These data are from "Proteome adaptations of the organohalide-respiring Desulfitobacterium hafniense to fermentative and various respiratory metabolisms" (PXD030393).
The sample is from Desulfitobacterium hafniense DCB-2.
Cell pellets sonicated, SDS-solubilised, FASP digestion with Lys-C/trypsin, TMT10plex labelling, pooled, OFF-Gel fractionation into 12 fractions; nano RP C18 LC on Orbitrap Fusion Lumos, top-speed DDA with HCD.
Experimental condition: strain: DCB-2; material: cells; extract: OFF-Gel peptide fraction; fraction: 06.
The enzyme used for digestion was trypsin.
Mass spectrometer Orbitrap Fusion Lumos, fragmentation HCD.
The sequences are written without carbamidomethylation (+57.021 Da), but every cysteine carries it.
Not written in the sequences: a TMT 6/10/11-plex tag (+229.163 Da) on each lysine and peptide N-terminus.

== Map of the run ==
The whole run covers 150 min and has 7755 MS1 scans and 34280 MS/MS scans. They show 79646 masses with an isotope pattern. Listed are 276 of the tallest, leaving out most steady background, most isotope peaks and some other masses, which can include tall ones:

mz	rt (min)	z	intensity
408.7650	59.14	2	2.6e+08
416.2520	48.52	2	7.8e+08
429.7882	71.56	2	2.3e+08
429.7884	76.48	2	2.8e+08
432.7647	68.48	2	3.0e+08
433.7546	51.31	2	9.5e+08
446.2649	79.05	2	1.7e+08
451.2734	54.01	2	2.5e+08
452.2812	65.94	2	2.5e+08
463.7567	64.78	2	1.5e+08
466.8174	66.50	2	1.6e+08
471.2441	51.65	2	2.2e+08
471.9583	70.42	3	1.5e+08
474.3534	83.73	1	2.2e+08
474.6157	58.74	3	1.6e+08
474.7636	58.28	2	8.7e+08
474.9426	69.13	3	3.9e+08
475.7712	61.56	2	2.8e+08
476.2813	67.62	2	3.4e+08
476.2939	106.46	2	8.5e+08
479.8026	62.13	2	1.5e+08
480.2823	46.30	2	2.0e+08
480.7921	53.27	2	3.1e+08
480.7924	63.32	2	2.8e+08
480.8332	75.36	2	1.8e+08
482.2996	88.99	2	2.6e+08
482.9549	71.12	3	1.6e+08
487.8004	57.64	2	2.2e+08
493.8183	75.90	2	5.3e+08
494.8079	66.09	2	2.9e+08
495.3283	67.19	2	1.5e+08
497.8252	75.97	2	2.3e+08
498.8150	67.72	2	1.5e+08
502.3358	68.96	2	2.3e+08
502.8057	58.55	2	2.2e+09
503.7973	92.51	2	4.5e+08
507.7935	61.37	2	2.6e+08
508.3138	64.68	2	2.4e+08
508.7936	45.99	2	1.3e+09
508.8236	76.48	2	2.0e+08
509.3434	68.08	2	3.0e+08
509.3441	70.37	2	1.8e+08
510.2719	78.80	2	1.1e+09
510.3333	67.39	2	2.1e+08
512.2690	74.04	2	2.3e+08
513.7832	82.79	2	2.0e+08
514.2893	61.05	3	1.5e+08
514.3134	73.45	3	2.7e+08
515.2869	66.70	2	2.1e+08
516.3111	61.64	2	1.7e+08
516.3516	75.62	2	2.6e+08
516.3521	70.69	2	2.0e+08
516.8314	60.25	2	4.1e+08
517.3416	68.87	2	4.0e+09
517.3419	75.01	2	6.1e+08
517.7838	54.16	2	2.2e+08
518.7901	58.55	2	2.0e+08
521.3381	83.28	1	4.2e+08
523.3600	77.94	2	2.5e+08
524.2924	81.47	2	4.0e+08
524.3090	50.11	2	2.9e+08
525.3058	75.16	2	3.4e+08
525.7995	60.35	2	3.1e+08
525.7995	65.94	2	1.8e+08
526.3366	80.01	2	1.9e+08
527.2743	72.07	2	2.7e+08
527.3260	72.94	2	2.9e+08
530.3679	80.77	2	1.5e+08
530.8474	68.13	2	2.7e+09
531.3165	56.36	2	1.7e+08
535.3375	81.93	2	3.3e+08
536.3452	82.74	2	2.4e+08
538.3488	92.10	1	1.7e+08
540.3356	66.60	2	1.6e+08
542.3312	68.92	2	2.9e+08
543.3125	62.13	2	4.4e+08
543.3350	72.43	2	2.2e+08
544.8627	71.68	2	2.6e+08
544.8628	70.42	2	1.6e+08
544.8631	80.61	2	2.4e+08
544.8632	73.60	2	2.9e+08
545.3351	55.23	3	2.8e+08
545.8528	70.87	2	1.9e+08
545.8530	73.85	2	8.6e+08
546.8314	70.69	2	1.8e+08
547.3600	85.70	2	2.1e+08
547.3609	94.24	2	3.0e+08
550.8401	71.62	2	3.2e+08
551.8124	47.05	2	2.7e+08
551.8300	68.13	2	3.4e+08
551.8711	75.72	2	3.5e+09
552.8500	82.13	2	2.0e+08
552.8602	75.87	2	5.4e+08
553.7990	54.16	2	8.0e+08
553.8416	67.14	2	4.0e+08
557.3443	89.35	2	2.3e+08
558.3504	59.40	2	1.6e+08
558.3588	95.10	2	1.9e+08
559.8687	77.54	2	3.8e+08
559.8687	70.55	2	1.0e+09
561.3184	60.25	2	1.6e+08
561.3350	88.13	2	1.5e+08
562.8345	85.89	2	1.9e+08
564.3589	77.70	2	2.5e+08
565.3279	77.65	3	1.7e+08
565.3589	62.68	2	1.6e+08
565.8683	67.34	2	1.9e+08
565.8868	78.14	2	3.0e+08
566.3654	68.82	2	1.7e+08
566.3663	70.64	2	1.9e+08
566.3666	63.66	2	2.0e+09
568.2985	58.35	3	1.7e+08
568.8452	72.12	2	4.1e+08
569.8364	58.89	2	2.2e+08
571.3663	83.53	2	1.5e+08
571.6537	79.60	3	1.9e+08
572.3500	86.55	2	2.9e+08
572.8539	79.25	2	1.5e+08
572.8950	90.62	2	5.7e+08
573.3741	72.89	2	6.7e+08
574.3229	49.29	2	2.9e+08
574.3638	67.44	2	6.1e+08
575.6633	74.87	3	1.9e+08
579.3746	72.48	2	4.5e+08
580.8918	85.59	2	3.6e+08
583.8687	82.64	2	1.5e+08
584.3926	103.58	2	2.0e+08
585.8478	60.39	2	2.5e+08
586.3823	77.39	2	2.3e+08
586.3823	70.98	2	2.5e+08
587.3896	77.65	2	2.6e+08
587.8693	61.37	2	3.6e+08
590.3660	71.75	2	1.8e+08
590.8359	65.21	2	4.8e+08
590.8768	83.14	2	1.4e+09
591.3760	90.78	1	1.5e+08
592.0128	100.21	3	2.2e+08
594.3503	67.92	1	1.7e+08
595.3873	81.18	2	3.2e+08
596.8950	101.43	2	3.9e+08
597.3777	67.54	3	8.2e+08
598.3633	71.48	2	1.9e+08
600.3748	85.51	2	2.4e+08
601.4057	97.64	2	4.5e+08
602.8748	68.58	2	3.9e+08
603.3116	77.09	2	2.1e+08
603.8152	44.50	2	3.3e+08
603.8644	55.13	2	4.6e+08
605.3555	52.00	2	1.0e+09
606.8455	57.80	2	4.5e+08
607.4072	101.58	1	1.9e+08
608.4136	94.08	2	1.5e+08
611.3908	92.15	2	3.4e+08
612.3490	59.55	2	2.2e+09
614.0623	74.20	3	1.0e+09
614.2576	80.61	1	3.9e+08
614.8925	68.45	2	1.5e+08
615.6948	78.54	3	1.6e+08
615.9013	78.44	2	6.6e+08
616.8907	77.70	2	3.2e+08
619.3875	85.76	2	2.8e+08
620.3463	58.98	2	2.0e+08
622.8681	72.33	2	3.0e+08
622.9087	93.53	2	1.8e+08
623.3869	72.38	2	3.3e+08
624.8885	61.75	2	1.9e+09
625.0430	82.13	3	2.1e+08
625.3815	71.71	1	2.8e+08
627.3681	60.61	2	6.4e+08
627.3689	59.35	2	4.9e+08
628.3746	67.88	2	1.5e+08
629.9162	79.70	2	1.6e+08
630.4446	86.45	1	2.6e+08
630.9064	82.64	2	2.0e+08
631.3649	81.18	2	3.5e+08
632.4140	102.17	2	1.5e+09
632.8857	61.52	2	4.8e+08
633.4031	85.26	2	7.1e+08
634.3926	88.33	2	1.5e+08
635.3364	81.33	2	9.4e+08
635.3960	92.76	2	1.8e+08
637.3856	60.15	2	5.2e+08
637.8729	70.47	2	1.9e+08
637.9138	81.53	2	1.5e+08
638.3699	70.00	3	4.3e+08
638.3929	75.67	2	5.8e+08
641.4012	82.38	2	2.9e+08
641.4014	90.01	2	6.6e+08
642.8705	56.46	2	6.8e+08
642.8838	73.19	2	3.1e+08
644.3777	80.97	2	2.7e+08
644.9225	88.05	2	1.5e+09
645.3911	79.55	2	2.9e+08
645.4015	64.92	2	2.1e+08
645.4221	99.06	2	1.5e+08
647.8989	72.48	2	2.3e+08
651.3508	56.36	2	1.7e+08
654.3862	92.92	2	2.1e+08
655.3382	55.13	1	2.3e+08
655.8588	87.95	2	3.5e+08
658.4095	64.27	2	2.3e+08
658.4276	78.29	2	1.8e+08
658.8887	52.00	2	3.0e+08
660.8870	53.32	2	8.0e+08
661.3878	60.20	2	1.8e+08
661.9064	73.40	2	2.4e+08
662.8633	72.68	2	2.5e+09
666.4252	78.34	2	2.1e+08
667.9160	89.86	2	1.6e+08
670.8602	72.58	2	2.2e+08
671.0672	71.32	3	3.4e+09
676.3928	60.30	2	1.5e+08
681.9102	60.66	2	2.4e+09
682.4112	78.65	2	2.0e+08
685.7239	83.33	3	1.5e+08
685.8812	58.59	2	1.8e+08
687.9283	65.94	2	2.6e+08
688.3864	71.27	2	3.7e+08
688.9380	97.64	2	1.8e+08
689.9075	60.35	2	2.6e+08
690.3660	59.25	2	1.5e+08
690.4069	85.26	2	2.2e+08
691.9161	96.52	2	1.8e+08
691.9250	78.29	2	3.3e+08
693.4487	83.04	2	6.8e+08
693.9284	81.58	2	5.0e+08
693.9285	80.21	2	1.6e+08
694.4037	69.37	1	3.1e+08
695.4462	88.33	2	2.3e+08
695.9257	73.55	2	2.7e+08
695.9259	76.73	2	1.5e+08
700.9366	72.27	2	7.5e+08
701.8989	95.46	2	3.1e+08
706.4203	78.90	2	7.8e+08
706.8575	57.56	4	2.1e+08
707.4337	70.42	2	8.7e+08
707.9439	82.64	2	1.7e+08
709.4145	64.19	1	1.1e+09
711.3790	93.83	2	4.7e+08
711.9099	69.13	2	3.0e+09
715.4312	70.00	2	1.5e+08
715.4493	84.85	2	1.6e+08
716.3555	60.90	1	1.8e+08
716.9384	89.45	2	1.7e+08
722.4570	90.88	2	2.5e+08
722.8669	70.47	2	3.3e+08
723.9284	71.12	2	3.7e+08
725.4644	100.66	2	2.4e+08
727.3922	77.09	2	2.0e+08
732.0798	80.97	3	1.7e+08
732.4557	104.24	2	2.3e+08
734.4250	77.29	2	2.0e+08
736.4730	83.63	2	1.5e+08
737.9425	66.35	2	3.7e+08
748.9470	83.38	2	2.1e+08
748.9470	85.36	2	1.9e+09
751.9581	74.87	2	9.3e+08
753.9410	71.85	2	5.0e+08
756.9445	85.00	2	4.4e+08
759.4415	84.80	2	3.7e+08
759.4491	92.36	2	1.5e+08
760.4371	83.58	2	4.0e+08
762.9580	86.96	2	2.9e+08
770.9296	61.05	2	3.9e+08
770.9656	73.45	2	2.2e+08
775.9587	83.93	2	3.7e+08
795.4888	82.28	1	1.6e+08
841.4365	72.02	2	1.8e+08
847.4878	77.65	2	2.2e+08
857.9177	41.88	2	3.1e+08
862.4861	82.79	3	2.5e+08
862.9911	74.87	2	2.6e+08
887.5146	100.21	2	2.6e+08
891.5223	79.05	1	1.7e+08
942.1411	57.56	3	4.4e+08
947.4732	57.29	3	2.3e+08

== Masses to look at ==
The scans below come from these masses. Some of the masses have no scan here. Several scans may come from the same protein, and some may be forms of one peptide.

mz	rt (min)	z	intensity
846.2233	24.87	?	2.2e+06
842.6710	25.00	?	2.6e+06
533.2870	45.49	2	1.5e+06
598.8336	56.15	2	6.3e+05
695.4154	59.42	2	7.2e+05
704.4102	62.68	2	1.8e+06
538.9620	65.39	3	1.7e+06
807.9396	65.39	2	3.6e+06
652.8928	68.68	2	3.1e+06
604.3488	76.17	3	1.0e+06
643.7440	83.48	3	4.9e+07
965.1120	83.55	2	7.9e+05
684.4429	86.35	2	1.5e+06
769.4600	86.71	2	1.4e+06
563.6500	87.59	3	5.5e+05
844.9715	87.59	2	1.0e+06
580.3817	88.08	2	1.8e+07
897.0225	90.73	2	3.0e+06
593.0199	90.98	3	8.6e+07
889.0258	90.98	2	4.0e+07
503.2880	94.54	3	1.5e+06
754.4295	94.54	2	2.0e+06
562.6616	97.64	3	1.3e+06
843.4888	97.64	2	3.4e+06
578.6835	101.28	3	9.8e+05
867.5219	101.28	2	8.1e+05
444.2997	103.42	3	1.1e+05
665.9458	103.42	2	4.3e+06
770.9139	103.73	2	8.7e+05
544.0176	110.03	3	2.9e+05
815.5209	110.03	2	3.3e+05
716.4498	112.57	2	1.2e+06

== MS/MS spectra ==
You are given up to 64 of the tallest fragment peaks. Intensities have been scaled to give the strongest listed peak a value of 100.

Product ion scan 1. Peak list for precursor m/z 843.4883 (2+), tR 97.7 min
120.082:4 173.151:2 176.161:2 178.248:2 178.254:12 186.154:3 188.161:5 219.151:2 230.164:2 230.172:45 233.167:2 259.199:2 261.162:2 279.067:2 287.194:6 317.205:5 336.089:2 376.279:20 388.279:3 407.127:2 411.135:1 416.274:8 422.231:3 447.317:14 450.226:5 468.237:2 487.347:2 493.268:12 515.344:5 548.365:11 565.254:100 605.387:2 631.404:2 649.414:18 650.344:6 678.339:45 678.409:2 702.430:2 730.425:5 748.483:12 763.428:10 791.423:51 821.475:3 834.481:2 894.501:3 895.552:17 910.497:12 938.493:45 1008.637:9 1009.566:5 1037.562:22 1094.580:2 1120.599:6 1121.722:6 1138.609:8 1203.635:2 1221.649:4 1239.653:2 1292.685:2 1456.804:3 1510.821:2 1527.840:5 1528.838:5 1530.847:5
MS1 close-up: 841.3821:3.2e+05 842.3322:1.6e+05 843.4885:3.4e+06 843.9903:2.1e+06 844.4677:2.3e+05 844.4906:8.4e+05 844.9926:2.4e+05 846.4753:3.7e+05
Ions assigned: 376.279 -> y1, 447.317 -> y2, 548.365 -> y3, 649.414 -> y4, 748.483 -> y5, 895.552 -> y6, 1008.637 -> y7, 1121.722 -> y8, 287.194 -> b1, 450.226 -> b2, 565.254 -> b3, 678.339 -> b4, 791.423 -> b5, 938.493 -> b6, 1037.562 -> b7, 1138.609 -> b8, 1239.653 -> b9, 631.404 -> y4-H2O, 1120.599 -> b8-H2O, 1221.649 -> b9-H2O, 1292.685 -> b10-H2O, 259.199 -> a1, 422.231 -> a2, 650.344 -> a4, 763.428 -> a5, 910.497 -> a6, 1009.566 -> a7, 834.481 -> prec-H2O(2+), 233.167 -> int. IF-CO, 261.162 -> int. IF, 279.067 -> int. M(+31.99)D, 120.082 -> F immonium, 230.172 -> cleaved tag
Shortlist: {"GM(+31.99)DIIFVTTAK": "strong"}
Source protein: Large ribosomal subunit protein uL5 (rplE, B8G1X8)

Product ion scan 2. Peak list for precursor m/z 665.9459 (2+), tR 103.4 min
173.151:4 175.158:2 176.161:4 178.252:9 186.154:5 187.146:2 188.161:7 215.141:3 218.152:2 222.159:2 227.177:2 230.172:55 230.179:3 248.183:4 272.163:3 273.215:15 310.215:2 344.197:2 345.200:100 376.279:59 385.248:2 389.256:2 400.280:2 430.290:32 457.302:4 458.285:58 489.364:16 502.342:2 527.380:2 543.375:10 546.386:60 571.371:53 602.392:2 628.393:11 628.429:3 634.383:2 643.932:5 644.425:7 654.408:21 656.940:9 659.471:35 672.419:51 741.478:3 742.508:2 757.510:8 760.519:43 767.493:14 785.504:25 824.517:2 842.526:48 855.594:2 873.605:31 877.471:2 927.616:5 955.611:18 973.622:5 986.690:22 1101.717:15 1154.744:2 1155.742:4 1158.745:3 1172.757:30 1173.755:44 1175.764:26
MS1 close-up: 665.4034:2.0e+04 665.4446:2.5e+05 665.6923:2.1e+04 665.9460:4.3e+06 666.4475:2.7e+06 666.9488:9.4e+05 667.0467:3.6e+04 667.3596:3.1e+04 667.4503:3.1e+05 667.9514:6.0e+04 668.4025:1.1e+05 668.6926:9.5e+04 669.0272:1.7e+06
Ions assigned: 376.279 -> y1, 489.364 -> y2, 546.386 -> y3, 659.471 -> y4, 760.519 -> y5, 873.605 -> y6, 986.690 -> y7, 345.200 -> b1, 458.285 -> b2, 571.371 -> b3, 672.419 -> b4, 785.504 -> b5, 842.526 -> b6, 955.611 -> b7, 742.508 -> y5-H2O, 855.594 -> y6-H2O, 654.408 -> b4-H2O, 767.493 -> b5-H2O, 824.517 -> b6-H2O, 430.290 -> a2, 543.375 -> a3, 644.425 -> a4, 757.510 -> a5, 927.616 -> a7, 656.940 -> prec-H2O(2+), 187.146 -> int. LT-CO, 215.141 -> int. LT, 227.177 -> int. IL, 272.163 -> int. TLG, 385.248 -> int. LTLG, 230.172 -> cleaved tag
Shortlist: {"DILTLGIK": "very strong"}
Source protein: GCN5-related N-acetyltransferase (Dhaf_0240, B8G0N9)

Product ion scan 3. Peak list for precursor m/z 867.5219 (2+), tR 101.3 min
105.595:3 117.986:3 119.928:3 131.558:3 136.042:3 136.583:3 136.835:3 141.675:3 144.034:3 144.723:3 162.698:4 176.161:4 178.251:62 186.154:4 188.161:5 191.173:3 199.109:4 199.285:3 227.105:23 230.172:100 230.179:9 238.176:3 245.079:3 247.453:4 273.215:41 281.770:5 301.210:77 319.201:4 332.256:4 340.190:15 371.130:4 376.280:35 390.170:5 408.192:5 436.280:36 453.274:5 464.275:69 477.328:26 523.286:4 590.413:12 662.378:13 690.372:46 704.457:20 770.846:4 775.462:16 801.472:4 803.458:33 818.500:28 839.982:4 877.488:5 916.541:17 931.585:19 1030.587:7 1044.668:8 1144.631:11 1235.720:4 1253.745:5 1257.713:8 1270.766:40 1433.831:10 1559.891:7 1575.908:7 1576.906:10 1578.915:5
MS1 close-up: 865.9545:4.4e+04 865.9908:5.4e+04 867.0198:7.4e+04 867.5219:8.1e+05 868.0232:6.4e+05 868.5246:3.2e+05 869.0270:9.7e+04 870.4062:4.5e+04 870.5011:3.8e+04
Ions assigned: 376.280 -> y1, 477.328 -> y2, 590.413 -> y3, 704.457 -> y4, 818.500 -> y5, 931.585 -> y6, 1044.668 -> y7, 1270.766 -> y9, 1433.831 -> y10, 301.210 -> b1, 464.275 -> b2, 690.372 -> b4, 803.458 -> b5, 916.541 -> b6, 1030.587 -> b7, 1144.631 -> b8, 1257.713 -> b9, 801.472 -> y5-NH3, 1253.745 -> y9-NH3, 273.215 -> a1, 436.280 -> a2, 662.378 -> a4, 775.462 -> a5, 199.109 -> int. PE-CO, 227.105 -> int. PE, 340.190 -> int. PEI, 390.170 -> int. YPE, 453.274 -> int. PEIL, 230.172 -> cleaved tag
Shortlist: {"AYPEILNNLTK": "very strong"}
Source protein: YbbR family protein (Dhaf_0833, B8FX10)

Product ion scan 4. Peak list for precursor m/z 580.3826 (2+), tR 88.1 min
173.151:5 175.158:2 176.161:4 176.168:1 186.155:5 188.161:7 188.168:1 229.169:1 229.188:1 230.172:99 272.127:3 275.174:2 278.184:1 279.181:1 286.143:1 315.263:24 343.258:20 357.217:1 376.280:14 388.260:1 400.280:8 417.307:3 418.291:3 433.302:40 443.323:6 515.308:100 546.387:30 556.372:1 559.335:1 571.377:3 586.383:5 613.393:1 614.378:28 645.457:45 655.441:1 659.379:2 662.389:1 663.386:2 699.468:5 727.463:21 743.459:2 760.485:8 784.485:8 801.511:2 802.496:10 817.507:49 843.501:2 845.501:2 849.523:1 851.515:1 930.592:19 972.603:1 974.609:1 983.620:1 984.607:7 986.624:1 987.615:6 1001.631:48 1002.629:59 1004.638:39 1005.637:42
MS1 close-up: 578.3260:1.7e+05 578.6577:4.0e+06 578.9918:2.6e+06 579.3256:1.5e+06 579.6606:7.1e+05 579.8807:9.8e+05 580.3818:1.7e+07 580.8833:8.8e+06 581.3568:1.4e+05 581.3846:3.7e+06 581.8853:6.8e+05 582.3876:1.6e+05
Ions assigned: 376.280 -> y1, 433.302 -> y2, 546.387 -> y3, 645.457 -> y4, 760.485 -> y5, 817.507 -> y6, 343.258 -> b1, 400.280 -> b2, 515.308 -> b3, 614.378 -> b4, 727.463 -> b5, 784.485 -> b6, 743.459 -> y5-NH3, 315.263 -> a1, 586.383 -> a4, 699.468 -> a5, 571.377 -> prec-H2O(2+), 272.127 -> int. GDV, 230.172 -> cleaved tag
Shortlist: {"IGDVLGK": "very strong"}
Source protein: Metal dependent phosphohydrolase (Dhaf_3058, B8G020)

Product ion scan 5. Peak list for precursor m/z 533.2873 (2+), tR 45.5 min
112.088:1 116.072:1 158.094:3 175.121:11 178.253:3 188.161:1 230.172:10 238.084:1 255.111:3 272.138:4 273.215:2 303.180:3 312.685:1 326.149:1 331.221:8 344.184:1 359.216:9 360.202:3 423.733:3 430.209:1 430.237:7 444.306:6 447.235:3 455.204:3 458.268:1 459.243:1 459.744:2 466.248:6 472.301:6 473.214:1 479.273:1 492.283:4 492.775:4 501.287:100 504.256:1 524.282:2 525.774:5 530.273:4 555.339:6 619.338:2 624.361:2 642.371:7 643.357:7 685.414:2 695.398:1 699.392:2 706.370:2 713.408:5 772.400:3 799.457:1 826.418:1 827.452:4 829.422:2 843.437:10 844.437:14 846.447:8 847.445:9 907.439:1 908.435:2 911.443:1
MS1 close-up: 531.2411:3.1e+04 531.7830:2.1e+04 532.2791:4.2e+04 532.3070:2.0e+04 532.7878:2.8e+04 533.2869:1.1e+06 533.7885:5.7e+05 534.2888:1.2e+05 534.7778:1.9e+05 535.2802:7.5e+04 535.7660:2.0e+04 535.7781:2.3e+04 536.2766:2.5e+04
Ions assigned: 175.121 -> y1, 360.202 -> y3, 447.235 -> y4, 359.216 -> b1, 472.301 -> b2, 619.338 -> b3, 706.370 -> b4, 158.094 -> y1-NH3, 272.138 -> y2-NH3, 430.209 -> y4-NH3, 530.273 -> y5-CH4SO, 643.357 -> y6-CH4SO, 555.339 -> b3-CH4SO, 642.371 -> b4-CH4SO, 713.408 -> b5-CH4SO, 827.452 -> b6-CH4SO, 331.221 -> a1, 444.306 -> a2, 501.287 -> prec-CH4SO(2+), 524.282 -> prec-H2O(2+), 112.088 -> R-NH3 immonium, 230.172 -> cleaved tag
Shortlist: {"ELM(+15.99)SANR": "very strong"}
Source protein: YdjG (Dhaf_3076, B8G038)

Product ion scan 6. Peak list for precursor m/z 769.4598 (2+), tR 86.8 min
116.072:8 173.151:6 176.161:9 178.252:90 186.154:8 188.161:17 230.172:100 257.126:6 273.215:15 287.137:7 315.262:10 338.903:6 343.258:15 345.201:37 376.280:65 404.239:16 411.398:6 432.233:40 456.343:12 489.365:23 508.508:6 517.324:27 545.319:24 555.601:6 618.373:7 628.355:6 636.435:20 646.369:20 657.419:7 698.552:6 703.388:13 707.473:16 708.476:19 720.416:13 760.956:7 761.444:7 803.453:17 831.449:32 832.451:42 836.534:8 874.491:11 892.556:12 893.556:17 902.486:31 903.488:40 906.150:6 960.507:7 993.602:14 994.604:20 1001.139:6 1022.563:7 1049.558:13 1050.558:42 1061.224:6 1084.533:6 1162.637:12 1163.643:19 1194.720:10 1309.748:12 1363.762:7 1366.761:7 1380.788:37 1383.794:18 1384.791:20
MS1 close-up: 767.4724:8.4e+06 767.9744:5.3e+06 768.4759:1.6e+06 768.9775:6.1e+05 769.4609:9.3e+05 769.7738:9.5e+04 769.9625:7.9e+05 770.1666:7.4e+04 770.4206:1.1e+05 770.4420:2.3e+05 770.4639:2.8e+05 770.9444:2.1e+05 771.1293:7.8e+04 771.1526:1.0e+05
Ions assigned: 376.280 -> y1, 489.365 -> y2, 636.435 -> y3, 707.473 -> y4, 892.556 -> y6, 993.602 -> y7, 345.201 -> b1, 432.233 -> b2, 545.319 -> b3, 646.369 -> b4, 703.388 -> b5, 831.449 -> b6, 902.486 -> b7, 1049.558 -> b8, 1162.637 -> b9, 628.355 -> b4-H2O, 404.239 -> a2, 517.324 -> a3, 618.373 -> a4, 803.453 -> a6, 874.491 -> a7, 257.126 -> int. GQA, 287.137 -> int. TGQ, 230.172 -> cleaved tag
Shortlist: {"DSLTGQAFIK": "very strong"}
Source protein: GCN5-related N-acetyltransferase (Dhaf_0240, B8G0N9)

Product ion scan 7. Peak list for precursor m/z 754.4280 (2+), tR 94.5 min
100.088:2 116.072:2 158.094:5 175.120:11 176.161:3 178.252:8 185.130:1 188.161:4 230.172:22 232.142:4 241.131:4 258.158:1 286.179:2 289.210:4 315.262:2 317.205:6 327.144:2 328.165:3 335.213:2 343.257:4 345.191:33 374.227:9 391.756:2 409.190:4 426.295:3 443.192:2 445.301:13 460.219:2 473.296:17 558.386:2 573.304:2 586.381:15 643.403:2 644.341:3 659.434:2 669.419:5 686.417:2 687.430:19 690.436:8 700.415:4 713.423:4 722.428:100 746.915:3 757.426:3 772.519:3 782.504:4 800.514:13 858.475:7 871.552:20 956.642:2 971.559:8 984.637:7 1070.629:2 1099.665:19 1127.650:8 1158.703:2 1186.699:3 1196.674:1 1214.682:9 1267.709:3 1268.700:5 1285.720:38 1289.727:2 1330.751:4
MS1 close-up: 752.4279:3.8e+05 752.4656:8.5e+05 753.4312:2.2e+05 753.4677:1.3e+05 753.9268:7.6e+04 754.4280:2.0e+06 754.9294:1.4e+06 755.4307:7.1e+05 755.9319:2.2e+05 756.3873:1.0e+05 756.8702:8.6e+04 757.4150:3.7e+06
Ions assigned: 175.120 -> y1, 409.190 -> y3, 317.205 -> b1, 374.227 -> b2, 473.296 -> b3, 586.381 -> b4, 687.430 -> b5, 800.514 -> b6, 871.552 -> b7, 984.637 -> b8, 1099.665 -> b9, 1186.699 -> b10, 158.094 -> y1-NH3, 258.158 -> y2-CH4SO, 345.191 -> y3-CH4SO, 460.219 -> y4-CH4SO, 573.304 -> y5-CH4SO, 644.341 -> y6-CH4SO, 757.426 -> y7-CH4SO, 858.475 -> y8-CH4SO, 971.559 -> y9-CH4SO, 1070.629 -> y10-CH4SO, 1127.650 -> y11-CH4SO, 669.419 -> b5-H2O, 782.504 -> b6-H2O, 289.210 -> a1, 445.301 -> a3, 558.386 -> a4, 659.434 -> a5, 772.519 -> a6, 956.642 -> a8, 1158.703 -> a10, 722.428 -> prec-CH4SO(2+), 286.179 -> int. TLA, 230.172 -> cleaved tag
Shortlist: {"SGVLTLALDSM(+15.99)R": "very strong"}
Source protein: Cobalamin B12-binding domain protein (Dhaf_0720, B8FVZ8)

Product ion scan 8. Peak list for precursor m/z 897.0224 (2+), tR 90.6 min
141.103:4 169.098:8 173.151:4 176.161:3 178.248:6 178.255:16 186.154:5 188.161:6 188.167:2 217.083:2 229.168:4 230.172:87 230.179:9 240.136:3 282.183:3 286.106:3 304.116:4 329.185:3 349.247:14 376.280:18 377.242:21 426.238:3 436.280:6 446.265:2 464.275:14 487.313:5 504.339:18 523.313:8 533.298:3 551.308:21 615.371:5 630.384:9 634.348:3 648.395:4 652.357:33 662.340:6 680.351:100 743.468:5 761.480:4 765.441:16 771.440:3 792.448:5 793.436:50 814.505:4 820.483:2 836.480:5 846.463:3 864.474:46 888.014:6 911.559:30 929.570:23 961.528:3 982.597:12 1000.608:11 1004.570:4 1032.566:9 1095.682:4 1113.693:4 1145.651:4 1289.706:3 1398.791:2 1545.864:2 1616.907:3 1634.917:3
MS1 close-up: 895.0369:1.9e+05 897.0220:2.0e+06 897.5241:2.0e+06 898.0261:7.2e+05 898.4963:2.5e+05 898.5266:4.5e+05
Ions assigned: none made
Shortlist: unassigned

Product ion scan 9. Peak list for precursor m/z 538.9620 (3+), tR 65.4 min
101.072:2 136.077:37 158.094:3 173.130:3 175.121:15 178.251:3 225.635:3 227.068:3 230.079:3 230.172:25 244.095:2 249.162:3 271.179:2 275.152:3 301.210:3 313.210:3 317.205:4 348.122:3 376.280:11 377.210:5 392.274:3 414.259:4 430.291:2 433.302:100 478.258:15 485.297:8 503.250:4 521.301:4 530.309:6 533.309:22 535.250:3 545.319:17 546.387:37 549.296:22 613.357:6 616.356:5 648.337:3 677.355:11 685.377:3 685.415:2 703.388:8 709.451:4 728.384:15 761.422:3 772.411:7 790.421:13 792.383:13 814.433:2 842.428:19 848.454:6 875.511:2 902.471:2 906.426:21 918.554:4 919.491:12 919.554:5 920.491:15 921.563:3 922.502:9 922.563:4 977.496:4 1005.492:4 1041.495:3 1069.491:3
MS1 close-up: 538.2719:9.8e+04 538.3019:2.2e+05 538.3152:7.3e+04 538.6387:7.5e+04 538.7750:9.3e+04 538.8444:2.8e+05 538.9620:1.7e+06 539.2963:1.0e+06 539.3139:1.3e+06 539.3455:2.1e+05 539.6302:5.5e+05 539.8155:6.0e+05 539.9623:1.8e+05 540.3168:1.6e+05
Ions assigned: 376.280 -> y1, 433.302 -> y2, 546.387 -> y3, 709.451 -> y4, 377.210 -> b1, 478.258 -> b2, 549.296 -> b3, 677.355 -> b4, 792.383 -> b5, 906.426 -> b6, 1069.491 -> b7, 414.259 -> b2-CH4SO, 485.297 -> b3-CH4SO, 613.357 -> b4-CH4SO, 728.384 -> b5-CH4SO, 842.428 -> b6-CH4SO, 1005.492 -> b7-CH4SO, 521.301 -> a3, 1041.495 -> a7, 230.079 -> int. DN, 244.095 -> int. QD, 101.072 -> Q immonium, 136.077 -> Y immonium, 230.172 -> cleaved tag
Shortlist: {"M(+15.99)TAQDNYIGK": "very strong"}
Source protein: Phage-like element pbsx protein XkdK (Dhaf_4803, B8FZ46)

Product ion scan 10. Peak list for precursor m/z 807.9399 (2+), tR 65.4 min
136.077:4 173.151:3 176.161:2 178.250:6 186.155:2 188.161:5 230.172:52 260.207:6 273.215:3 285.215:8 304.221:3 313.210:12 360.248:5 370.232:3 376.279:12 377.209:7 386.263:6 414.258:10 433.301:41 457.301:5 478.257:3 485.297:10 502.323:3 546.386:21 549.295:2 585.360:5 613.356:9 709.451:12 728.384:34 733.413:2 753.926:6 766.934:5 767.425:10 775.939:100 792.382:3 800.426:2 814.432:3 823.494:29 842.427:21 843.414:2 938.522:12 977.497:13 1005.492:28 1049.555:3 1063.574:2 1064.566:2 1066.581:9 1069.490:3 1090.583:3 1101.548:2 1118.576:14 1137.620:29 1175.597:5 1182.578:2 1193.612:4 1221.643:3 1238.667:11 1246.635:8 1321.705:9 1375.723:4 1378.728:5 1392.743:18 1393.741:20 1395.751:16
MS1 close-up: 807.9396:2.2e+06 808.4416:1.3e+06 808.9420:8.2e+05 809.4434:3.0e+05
The same neutral mass as scan 9, at another charge and at about the same time. Shared peaks include that scan's b2, b3, b5, b7, y1, y2, y3 and y4.
Ions assigned: 376.279 -> y1, 433.301 -> y2, 546.386 -> y3, 709.451 -> y4, 823.494 -> y5, 938.522 -> y6, 1066.581 -> y7, 1137.620 -> y8, 1238.667 -> y9, 377.209 -> b1, 478.257 -> b2, 549.295 -> b3, 792.382 -> b5, 1069.490 -> b7, 1182.578 -> b8, 1049.555 -> y7-NH3, 1221.643 -> y9-NH3, 414.258 -> b2-CH4SO, 485.297 -> b3-CH4SO, 613.356 -> b4-CH4SO, 728.384 -> b5-CH4SO, 842.427 -> b6-CH4SO, 1005.492 -> b7-CH4SO, 1118.576 -> b8-CH4SO, 1175.597 -> b9-CH4SO, 775.939 -> prec-CH4SO(2+), 136.077 -> Y immonium, 230.172 -> cleaved tag
Shortlist: {"M(+15.99)TAQDNYIGK": "very strong"}
Source protein: Phage-like element pbsx protein XkdK (Dhaf_4803, B8FZ46)

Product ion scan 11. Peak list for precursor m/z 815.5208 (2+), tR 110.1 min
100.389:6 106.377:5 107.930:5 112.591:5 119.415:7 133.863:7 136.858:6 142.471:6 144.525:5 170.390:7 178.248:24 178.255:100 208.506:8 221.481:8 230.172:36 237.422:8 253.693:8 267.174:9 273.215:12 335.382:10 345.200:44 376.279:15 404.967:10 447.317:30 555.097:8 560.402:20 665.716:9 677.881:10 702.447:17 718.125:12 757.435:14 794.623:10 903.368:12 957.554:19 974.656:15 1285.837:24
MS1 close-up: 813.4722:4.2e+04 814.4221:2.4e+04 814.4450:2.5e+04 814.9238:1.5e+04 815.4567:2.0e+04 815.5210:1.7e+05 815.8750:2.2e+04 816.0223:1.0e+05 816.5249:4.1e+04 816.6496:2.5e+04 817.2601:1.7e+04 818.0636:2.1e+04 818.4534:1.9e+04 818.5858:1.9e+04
Ions assigned: 376.279 -> y1, 447.317 -> y2, 560.402 -> y3, 974.656 -> y7, 1285.837 -> y10, 345.200 -> b1, 757.435 -> b5, 957.554 -> b7, 230.172 -> cleaved tag
Shortlist: {"DPTLTLSLIAK": "very strong"}
Source protein: YbbR family protein (Dhaf_0833, B8FX10)

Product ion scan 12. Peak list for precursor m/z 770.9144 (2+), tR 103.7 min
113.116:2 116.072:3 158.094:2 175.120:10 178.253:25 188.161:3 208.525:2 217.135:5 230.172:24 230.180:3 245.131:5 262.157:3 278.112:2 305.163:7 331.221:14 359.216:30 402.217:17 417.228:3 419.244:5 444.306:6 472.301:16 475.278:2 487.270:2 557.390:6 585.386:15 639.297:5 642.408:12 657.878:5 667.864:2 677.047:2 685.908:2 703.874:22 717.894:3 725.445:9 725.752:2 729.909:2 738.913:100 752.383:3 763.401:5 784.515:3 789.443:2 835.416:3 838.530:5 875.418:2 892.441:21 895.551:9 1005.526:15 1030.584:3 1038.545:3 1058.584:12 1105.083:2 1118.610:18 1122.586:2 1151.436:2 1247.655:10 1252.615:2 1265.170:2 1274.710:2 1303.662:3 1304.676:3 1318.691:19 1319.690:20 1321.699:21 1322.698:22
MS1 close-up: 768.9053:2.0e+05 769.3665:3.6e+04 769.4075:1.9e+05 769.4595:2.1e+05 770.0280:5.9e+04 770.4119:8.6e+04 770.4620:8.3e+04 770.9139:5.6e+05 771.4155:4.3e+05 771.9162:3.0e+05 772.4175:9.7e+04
Ions assigned: 175.120 -> y1, 419.244 -> y3, 639.297 -> y5, 752.383 -> y6, 359.216 -> b1, 472.301 -> b2, 585.386 -> b3, 642.408 -> b4, 789.443 -> b5, 1122.586 -> b8, 158.094 -> y1-NH3, 305.163 -> y2-NH3, 402.217 -> y3-NH3, 835.416 -> y7-CH4SO, 892.441 -> y8-CH4SO, 1005.526 -> y9-CH4SO, 1118.610 -> y10-CH4SO, 725.445 -> b5-CH4SO, 838.530 -> b6-CH4SO, 895.551 -> b7-CH4SO, 1058.584 -> b8-CH4SO, 331.221 -> a1, 444.306 -> a2, 557.390 -> a3, 738.913 -> prec-CH4SO(2+), 230.172 -> cleaved tag
Shortlist: {"ELLGM(+15.99)LGM(+31.99)PFR": "strong"}
Source protein: Large ribosomal subunit protein uL5 (rplE, B8G1X8)

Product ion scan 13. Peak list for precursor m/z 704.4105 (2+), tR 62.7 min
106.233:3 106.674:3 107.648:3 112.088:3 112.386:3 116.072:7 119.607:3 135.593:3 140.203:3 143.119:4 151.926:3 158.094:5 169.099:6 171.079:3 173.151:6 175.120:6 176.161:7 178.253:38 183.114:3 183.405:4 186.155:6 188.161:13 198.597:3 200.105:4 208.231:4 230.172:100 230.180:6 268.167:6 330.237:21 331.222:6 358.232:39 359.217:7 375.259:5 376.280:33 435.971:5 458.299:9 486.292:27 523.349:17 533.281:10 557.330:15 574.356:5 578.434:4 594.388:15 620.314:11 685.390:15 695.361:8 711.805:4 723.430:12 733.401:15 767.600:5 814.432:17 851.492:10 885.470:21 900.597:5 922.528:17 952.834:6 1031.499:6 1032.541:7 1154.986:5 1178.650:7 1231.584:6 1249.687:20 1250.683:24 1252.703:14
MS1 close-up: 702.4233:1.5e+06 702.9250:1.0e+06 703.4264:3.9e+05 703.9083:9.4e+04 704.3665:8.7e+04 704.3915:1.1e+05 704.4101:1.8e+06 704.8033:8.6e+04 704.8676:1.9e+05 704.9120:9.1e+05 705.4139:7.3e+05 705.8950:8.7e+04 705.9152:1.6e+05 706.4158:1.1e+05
Ions assigned: 376.280 -> y1, 523.349 -> y2, 594.388 -> y3, 723.430 -> y4, 851.492 -> y5, 922.528 -> y6, 358.232 -> b1, 486.292 -> b2, 557.330 -> b3, 685.390 -> b4, 814.432 -> b5, 885.470 -> b6, 1032.541 -> b7, 330.237 -> a1, 458.299 -> a2, 230.172 -> cleaved tag
Shortlist: {"QQAQEAFK": "very strong"}
Source protein: YdjG (Dhaf_3076, B8G038)

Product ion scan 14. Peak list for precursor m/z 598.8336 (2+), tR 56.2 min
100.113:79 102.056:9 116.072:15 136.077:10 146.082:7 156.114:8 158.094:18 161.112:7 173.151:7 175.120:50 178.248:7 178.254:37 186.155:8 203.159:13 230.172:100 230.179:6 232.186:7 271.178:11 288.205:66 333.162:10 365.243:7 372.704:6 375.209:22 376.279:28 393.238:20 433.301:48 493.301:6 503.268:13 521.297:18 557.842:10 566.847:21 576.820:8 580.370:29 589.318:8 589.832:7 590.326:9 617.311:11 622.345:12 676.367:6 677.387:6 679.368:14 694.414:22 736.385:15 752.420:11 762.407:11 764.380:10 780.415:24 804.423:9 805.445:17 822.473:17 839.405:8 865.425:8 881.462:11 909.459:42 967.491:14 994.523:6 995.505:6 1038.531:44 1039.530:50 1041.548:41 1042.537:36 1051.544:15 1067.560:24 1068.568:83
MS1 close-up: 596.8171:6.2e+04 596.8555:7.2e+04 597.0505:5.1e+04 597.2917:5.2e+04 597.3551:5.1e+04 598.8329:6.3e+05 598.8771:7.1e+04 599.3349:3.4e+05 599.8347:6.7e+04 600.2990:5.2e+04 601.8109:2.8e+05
Ions assigned: 175.120 -> y1, 288.205 -> y2, 676.367 -> y6, 804.423 -> y7, 393.238 -> b1, 521.297 -> b2, 622.345 -> b3, 679.368 -> b4, 780.415 -> b5, 909.459 -> b6, 158.094 -> y1-NH3, 271.178 -> y2-NH3, 762.407 -> b5-H2O, 365.243 -> a1, 493.301 -> a2, 752.420 -> a5, 881.462 -> a6, 589.832 -> prec-H2O(2+), 102.056 -> E immonium, 136.077 -> Y immonium, 230.172 -> cleaved tag
Shortlist: {"YQTGTEIR": "very strong"}
Source protein: Acetylornithine aminotransferase (argD, B8FWV0)

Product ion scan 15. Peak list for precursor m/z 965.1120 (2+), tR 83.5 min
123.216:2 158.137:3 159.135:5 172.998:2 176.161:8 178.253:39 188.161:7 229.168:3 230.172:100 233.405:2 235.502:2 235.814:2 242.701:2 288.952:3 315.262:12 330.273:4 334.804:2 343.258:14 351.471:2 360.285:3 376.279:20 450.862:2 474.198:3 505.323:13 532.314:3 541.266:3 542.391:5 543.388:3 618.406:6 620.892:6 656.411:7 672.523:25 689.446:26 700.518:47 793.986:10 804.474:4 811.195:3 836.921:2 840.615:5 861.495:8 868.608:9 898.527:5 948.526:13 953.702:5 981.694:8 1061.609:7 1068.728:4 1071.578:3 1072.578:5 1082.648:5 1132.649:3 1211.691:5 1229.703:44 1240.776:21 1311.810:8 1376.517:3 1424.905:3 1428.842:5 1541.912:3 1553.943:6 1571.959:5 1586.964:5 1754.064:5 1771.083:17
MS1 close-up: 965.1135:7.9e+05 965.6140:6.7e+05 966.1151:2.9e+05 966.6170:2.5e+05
Ions assigned: 376.279 -> y1, 505.323 -> y2, 618.406 -> y3, 689.446 -> y4, 804.474 -> y5, 861.495 -> y6, 948.526 -> y7, 1061.609 -> y8, 1132.649 -> y9, 1229.703 -> y10, 1586.964 -> y11, 793.986 -> y11(2+), 343.258 -> b1, 700.518 -> b2, 868.608 -> b4, 981.694 -> b5, 1068.728 -> b6, 1240.776 -> b8, 620.892 -> b8(2+), 1311.810 -> b9, 656.411 -> b9(2+), 1424.905 -> b10, 1553.943 -> b11, 1211.691 -> y10-H2O, 315.262 -> a1, 672.523 -> a2, 840.615 -> a4, 953.702 -> a5, 541.266 -> int. PALSGD, 230.172 -> cleaved tag
Shortlist: {"LKPALSGDALEK": "very strong"}
Source protein: Cobalamin B12-binding domain protein (Dhaf_0720, B8FVZ8)

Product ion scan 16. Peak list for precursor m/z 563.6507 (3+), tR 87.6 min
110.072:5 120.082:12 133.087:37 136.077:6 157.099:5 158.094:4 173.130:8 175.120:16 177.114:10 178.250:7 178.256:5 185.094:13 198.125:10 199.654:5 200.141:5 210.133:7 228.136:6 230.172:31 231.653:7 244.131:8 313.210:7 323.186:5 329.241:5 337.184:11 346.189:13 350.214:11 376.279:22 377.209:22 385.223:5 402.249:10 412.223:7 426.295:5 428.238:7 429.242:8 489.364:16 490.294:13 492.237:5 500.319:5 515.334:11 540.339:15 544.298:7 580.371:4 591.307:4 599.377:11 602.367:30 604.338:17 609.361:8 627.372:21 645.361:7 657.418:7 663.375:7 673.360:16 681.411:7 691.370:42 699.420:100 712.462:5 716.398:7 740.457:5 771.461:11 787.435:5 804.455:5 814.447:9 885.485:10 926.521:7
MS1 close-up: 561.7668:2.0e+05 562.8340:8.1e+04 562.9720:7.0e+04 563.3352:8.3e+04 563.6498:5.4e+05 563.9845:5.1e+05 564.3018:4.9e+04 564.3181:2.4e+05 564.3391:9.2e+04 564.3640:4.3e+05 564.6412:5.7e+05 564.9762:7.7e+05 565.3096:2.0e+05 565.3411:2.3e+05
Ions assigned: 175.120 -> y1, 402.249 -> y3, 515.334 -> y4, 602.367 -> y5, 699.420 -> y6, 350.214 -> y6(2+), 814.447 -> y7, 885.485 -> y8, 377.209 -> b1, 490.294 -> b2, 604.338 -> b3, 691.370 -> b4, 804.455 -> b5, 158.094 -> y1-NH3, 385.223 -> y3-NH3, 681.411 -> y6-H2O, 426.295 -> b2-CH4SO, 540.339 -> b3-CH4SO, 627.372 -> b4-CH4SO, 673.360 -> b4-H2O, 740.457 -> b5-CH4SO, 787.435 -> b5-NH3, 926.521 -> b7-CH4SO, 663.375 -> a4, 157.099 -> int. PS-CO, 185.094 -> int. PS, 200.141 -> int. IN-CO, 228.136 -> int. IN, 412.223 -> int. PSIN, 230.172 -> cleaved tag
Shortlist: {"M(+15.99)INSLADPSINLR": "very strong"}
Source protein: GCN5-related N-acetyltransferase (Dhaf_0240, B8G0N9)

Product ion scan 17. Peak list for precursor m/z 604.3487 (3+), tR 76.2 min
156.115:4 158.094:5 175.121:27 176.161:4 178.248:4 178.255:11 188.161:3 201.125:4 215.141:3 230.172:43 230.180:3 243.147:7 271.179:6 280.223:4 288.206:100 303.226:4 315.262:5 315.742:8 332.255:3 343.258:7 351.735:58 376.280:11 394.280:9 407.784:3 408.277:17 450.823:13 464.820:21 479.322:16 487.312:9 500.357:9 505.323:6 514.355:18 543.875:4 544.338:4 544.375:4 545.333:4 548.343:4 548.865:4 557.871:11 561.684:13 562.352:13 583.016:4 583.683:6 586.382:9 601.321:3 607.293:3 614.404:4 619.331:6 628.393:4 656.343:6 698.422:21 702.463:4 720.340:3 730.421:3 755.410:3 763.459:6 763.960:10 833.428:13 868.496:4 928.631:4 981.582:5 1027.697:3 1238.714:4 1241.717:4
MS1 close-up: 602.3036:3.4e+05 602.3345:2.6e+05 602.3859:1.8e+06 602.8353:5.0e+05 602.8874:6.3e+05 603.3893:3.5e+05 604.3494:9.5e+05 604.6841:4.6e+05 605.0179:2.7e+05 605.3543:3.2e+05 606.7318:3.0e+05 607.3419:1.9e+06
Ions assigned: 175.121 -> y1, 288.206 -> y2, 702.463 -> b2, 351.735 -> b2(2+), 408.277 -> b3(2+), 928.631 -> b4, 464.820 -> b4(2+), 1027.697 -> b5, 514.355 -> b5(2+), 557.871 -> b6(2+), 158.094 -> y1-NH3, 271.179 -> y2-NH3, 720.340 -> y6-CH4SO, 548.865 -> b6-H2O(2+), 583.016 -> prec-CH4SO(3+), 230.172 -> cleaved tag
Shortlist: {"KDILVSM(+15.99)M(+15.99)DIR": "very strong"}
Source protein: Metal dependent phosphohydrolase (Dhaf_3058, B8G020)

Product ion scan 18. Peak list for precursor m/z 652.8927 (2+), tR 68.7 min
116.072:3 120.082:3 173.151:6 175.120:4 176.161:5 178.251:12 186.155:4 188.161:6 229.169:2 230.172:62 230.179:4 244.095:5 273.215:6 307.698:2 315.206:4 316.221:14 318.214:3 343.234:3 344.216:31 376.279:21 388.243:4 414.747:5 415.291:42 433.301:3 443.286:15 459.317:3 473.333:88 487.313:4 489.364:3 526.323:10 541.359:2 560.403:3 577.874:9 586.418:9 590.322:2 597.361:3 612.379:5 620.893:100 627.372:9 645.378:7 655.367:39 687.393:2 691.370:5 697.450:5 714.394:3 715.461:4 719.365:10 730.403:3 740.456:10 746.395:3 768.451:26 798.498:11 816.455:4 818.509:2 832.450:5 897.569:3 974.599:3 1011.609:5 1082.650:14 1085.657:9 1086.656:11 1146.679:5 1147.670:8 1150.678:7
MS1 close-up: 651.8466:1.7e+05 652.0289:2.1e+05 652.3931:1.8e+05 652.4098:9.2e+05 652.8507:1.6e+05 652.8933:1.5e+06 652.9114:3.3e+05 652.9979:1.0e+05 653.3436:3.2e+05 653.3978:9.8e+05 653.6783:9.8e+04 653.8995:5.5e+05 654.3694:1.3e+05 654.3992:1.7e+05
Ions assigned: 376.279 -> y1, 473.333 -> y2, 586.418 -> y3, 715.461 -> y4, 344.216 -> b1, 443.286 -> b2, 590.322 -> b3, 719.365 -> b4, 832.450 -> b5, 697.450 -> y4-H2O, 798.498 -> y5-CH4SO, 897.569 -> y6-CH4SO, 526.323 -> b3-CH4SO, 655.367 -> b4-CH4SO, 768.451 -> b5-CH4SO, 316.221 -> a1, 415.291 -> a2, 691.370 -> a4, 620.893 -> prec-CH4SO(2+), 230.172 -> cleaved tag
Shortlist: {"NVM(+15.99)Q(+0.98)IPK": "very strong"}
Source protein: Large ribosomal subunit protein uL5 (rplE, B8G1X8)

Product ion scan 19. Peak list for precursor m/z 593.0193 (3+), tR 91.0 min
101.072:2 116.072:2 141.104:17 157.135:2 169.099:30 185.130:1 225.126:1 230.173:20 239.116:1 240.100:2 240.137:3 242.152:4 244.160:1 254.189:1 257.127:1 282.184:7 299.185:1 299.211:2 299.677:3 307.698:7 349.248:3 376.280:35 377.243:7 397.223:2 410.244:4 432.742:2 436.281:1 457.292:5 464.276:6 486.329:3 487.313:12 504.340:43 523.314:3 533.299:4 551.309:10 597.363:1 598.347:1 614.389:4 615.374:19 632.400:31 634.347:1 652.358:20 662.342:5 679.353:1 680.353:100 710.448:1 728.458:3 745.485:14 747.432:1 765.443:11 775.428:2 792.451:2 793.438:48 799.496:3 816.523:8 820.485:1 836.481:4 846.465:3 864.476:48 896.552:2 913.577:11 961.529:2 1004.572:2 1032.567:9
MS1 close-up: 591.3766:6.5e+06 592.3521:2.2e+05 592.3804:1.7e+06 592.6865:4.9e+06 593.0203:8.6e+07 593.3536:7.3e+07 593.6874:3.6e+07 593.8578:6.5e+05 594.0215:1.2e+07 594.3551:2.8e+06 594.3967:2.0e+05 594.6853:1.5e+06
Ions assigned: 376.280 -> y1, 504.340 -> y2, 632.400 -> y3, 745.485 -> y4, 816.523 -> y5, 913.577 -> y6, 457.292 -> y6(2+), 377.243 -> b1, 464.276 -> b2, 551.309 -> b3, 680.353 -> b4, 793.438 -> b5, 864.476 -> b6, 961.529 -> b7, 1032.567 -> b8, 486.329 -> y2-H2O, 487.313 -> y2-NH3, 244.160 -> y2-NH3(2+), 614.389 -> y3-H2O, 615.374 -> y3-NH3, 728.458 -> y4-NH3, 799.496 -> y5-NH3, 896.552 -> y6-NH3, 533.299 -> b3-H2O, 662.342 -> b4-H2O, 775.428 -> b5-H2O, 846.465 -> b6-H2O, 349.248 -> a1, 436.281 -> a2, 523.314 -> a3, 652.358 -> a4, 765.443 -> a5, 836.481 -> a6, 1004.572 -> a8, 141.104 -> int. AP-CO, 157.135 -> int. IA-CO, 169.099 -> int. AP, 185.130 -> int. IA, 240.137 -> int. APA, 242.152 -> int. LQ, 257.127 -> int. QQ, 282.184 -> int. IAP, 410.244 -> int. PALQ, 101.072 -> Q immonium, 230.173 -> cleaved tag
Shortlist: {"FSSEIAPALQQK": "very strong"}
Source protein: Large ribosomal subunit protein uL5 (rplE, B8G1X8)

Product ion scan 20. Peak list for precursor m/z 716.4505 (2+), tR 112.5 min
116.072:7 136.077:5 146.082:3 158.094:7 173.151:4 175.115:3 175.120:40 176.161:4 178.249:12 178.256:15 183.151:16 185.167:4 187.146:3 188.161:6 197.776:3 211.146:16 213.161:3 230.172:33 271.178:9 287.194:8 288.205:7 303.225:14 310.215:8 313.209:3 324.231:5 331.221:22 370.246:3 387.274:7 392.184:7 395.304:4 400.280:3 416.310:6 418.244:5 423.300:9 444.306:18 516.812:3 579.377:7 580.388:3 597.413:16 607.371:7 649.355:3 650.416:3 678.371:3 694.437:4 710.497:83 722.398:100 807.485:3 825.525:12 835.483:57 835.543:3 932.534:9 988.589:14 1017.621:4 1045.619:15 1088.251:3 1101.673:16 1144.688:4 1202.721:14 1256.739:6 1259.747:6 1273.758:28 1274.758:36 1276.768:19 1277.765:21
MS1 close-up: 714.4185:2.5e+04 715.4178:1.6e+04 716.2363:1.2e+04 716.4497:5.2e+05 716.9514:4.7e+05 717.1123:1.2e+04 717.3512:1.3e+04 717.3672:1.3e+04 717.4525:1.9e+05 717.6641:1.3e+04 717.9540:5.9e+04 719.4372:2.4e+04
Ions assigned: 175.120 -> y1, 288.205 -> y2, 387.274 -> y3, 597.413 -> y5, 710.497 -> y6, 825.525 -> y7, 988.589 -> y8, 1101.673 -> y9, 331.221 -> b1, 444.306 -> b2, 607.371 -> b3, 722.398 -> b4, 835.483 -> b5, 932.534 -> b6, 1045.619 -> b7, 1144.688 -> b8, 158.094 -> y1-NH3, 271.178 -> y2-NH3, 370.246 -> y3-NH3, 580.388 -> y5-NH3, 303.225 -> a1, 416.310 -> a2, 579.377 -> a3, 807.485 -> a5, 1017.621 -> a7, 183.151 -> int. LP-CO, 185.167 -> int. IV-CO, 211.146 -> int. LP, 213.161 -> int. IV, 310.215 -> int. PIV, 324.231 -> int. LPI, 392.184 -> int. LYD, 423.300 -> int. LPIV, 136.077 -> Y immonium, 230.172 -> cleaved tag
Shortlist: {"TLYDLPIVLR": "very strong"}
Source protein: YbbR family protein (Dhaf_0833, B8FX10)

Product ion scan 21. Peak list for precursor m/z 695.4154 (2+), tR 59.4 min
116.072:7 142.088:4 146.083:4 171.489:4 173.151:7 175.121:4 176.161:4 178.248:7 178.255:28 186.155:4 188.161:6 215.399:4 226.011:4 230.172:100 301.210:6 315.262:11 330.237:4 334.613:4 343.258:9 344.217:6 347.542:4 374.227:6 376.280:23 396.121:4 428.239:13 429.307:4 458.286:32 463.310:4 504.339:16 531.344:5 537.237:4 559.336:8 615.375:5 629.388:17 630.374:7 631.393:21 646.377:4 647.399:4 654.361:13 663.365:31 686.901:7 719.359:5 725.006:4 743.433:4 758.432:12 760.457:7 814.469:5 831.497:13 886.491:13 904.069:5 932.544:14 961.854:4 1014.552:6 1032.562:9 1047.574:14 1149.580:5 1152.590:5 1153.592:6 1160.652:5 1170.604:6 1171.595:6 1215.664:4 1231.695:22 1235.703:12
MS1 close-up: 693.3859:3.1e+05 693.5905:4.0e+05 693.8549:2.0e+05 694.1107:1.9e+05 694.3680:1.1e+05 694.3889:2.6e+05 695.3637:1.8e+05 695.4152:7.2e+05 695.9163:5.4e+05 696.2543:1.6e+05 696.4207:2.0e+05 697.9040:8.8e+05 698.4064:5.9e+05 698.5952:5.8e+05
Ions assigned: 376.280 -> y1, 504.339 -> y2, 760.457 -> y4, 831.497 -> y5, 932.544 -> y6, 1047.574 -> y7, 343.258 -> b1, 458.286 -> b2, 559.336 -> b3, 630.374 -> b4, 758.432 -> b5, 886.491 -> b6, 1014.552 -> b7, 615.375 -> y3-NH3, 743.433 -> y4-NH3, 814.469 -> y5-NH3, 315.262 -> a1, 531.344 -> a3, 686.901 -> prec-NH3(2+), 230.172 -> cleaved tag
Shortlist: {"LDTAQQQK": "very strong"}
Source protein: Nuclease SbcCD subunit C (Dhaf_0760, B8FW38)

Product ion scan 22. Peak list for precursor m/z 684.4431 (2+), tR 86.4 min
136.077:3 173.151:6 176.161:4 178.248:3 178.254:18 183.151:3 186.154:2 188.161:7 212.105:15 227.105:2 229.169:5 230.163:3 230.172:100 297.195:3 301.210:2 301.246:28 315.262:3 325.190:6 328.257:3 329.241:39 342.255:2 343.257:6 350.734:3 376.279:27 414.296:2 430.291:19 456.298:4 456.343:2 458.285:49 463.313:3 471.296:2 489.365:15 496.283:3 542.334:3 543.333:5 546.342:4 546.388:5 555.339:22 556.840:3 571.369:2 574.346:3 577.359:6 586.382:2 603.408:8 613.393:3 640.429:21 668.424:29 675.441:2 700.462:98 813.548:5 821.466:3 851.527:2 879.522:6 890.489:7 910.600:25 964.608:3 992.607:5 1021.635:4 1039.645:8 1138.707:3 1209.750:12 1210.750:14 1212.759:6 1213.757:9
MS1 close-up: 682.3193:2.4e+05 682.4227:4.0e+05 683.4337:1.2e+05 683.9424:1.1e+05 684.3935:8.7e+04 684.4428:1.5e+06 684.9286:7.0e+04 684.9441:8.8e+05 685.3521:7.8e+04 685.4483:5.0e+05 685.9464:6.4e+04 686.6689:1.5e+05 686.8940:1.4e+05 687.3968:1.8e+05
Ions assigned: 376.279 -> y1, 489.365 -> y2, 603.408 -> y3, 700.462 -> y4, 350.734 -> y4(2+), 813.548 -> y5, 910.600 -> y6, 1039.645 -> y7, 329.241 -> b1, 458.285 -> b2, 555.339 -> b3, 668.424 -> b4, 879.522 -> b6, 992.607 -> b7, 586.382 -> y3-NH3, 1021.635 -> y7-H2O, 301.246 -> a1, 430.291 -> a2, 640.429 -> a4, 851.527 -> a6, 964.608 -> a7, 675.441 -> prec-H2O(2+), 212.105 -> int. PN, 227.105 -> int. EP, 325.190 -> int. IPN, 230.172 -> cleaved tag
Shortlist: {"VEPIPNIK": "very strong"}
Source protein: YbbR family protein (Dhaf_0833, B8FX10)

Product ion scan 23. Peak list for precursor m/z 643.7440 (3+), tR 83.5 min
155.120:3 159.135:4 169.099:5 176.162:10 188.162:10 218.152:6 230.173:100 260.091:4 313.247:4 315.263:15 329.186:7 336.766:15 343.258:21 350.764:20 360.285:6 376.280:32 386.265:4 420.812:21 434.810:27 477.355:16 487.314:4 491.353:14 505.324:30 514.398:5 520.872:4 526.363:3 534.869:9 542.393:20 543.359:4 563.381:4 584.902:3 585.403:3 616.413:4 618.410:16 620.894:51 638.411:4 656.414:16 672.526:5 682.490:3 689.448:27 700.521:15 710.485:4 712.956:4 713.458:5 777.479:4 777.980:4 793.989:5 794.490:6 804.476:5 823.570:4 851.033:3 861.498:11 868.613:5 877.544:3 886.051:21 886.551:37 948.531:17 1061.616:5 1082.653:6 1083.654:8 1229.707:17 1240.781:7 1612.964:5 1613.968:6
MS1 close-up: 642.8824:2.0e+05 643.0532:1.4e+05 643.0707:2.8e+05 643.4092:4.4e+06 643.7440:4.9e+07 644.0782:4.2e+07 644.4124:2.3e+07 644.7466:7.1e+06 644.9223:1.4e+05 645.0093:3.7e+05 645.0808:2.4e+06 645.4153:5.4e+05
Same neutral mass as scan 15, in a different charge state and at about the same time. The peaks in common include scan 15's y3, y4, y5, y6, y7, y8, y10 and y11(2+).
Ions assigned: 376.280 -> y1, 505.324 -> y2, 618.410 -> y3, 689.448 -> y4, 804.476 -> y5, 861.498 -> y6, 948.531 -> y7, 1061.616 -> y8, 1229.707 -> y10, 793.989 -> y11(2+), 343.258 -> b1, 700.521 -> b2, 350.764 -> b2(2+), 868.613 -> b4, 434.810 -> b4(2+), 491.353 -> b5(2+), 534.869 -> b6(2+), 563.381 -> b7(2+), 1240.781 -> b8, 620.894 -> b8(2+), 656.414 -> b9(2+), 712.956 -> b10(2+), 777.479 -> b11(2+), 487.314 -> y2-H2O, 315.263 -> a1, 672.526 -> a2, 169.099 -> int. PA, 260.091 -> int. SGD, 329.186 -> int. ALSG, 526.363 -> int. KPA, 230.173 -> cleaved tag, 713.458 -> b10(2+) 13C, 777.980 -> b11(2+) 13C, 794.490 -> y11(2+) 13C
Shortlist: {"LKPALSGDALEK": "very strong"}
Source protein: Cobalamin B12-binding domain protein (Dhaf_0720, B8FVZ8)

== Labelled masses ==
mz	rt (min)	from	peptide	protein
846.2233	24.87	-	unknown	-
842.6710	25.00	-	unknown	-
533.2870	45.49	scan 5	ELM(+15.99)SANR	YdjG (B8G038)
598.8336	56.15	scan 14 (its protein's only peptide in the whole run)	YQTGTEIR	argD (rests on one peptide)
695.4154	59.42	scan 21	LDTAQQQK	Nuclease SbcCD subunit C (B8FW38)
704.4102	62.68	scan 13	QQAQEAFK	YdjG (B8G038)
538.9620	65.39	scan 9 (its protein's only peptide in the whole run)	M(+15.99)TAQDNYIGK	Phage-like element pbsx protein XkdK (B8FZ46) (rests on one peptide)
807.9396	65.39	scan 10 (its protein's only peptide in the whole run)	M(+15.99)TAQDNYIGK	Phage-like element pbsx protein XkdK (B8FZ46) (rests on one peptide)
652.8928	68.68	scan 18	NVM(+15.99)Q(+0.98)IPK	rplE
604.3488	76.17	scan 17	KDILVSM(+15.99)M(+15.99)DIR	Metal dependent phosphohydrolase (B8G020)
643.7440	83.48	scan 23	LKPALSGDALEK	Cobalamin B12-binding domain protein (B8FVZ8)
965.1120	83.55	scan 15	LKPALSGDALEK	Cobalamin B12-binding domain protein (B8FVZ8)
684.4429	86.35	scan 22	VEPIPNIK	YbbR family protein (B8FX10)
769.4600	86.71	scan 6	DSLTGQAFIK	GCN5-related N-acetyltransferase (B8G0N9)
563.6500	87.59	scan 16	M(+15.99)INSLADPSINLR	GCN5-related N-acetyltransferase (B8G0N9)
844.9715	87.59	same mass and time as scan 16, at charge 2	M(+15.99)INSLADPSINLR	GCN5-related N-acetyltransferase (B8G0N9)
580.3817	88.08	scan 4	IGDVLGK	Metal dependent phosphohydrolase (B8G020)
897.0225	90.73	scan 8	unknown	-
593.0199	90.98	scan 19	FSSEIAPALQQK	rplE
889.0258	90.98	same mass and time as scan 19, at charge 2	FSSEIAPALQQK	rplE
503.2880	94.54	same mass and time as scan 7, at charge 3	SGVLTLALDSM(+15.99)R	Cobalamin B12-binding domain protein (B8FVZ8)
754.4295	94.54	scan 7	SGVLTLALDSM(+15.99)R	Cobalamin B12-binding domain protein (B8FVZ8)
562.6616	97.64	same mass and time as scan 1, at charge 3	GM(+31.99)DIIFVTTAK	rplE
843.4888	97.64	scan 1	GM(+31.99)DIIFVTTAK	rplE
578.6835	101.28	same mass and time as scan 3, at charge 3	AYPEILNNLTK	YbbR family protein (B8FX10)
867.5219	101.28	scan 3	AYPEILNNLTK	YbbR family protein (B8FX10)
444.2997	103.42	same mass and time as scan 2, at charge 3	DILTLGIK	GCN5-related N-acetyltransferase (B8G0N9)
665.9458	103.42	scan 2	DILTLGIK	GCN5-related N-acetyltransferase (B8G0N9)
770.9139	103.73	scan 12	ELLGM(+15.99)LGM(+31.99)PFR	rplE
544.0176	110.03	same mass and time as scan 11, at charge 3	DPTLTLSLIAK	YbbR family protein (B8FX10)
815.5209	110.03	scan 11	DPTLTLSLIAK	YbbR family protein (B8FX10)
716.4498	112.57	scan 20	TLYDLPIVLR	YbbR family protein (B8FX10)

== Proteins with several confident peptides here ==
- Scans 1, 12, 18 and 19: 4 peptides of Large ribosomal subunit protein uL5 (rplE, B8G1X8). These scans cover residues 8-19, 24-30, 151-161 and 168-178 of its 179 residues.
- Scans 2, 6 and 16: 3 peptides of GCN5-related N-acetyltransferase (Dhaf_0240, B8G0N9). These scans cover residues 1-13, 127-136 and 249-256 of its 299 residues.
- Scans 3, 11, 20 and 22: 4 peptides of YbbR family protein (Dhaf_0833, B8FX10). These scans cover residues 38-48, 99-106, 322-331 and 352-362 of its 437 residues.
- Scans 4 and 17: 2 peptides of Metal dependent phosphohydrolase (Dhaf_3058, B8G020). These scans cover residues 11-17 and 111-121 of its 352 residues.
- Scans 5 and 13: 2 peptides of YdjG (Dhaf_3076, B8G038). These scans cover residues 115-122 and 134-140 of its 353 residues.
- Scans 7, 15 and 23: 2 peptides of Cobalamin B12-binding domain protein (Dhaf_0720, B8FVZ8). These scans cover residues 77-88 and 147-158 of its 211 residues.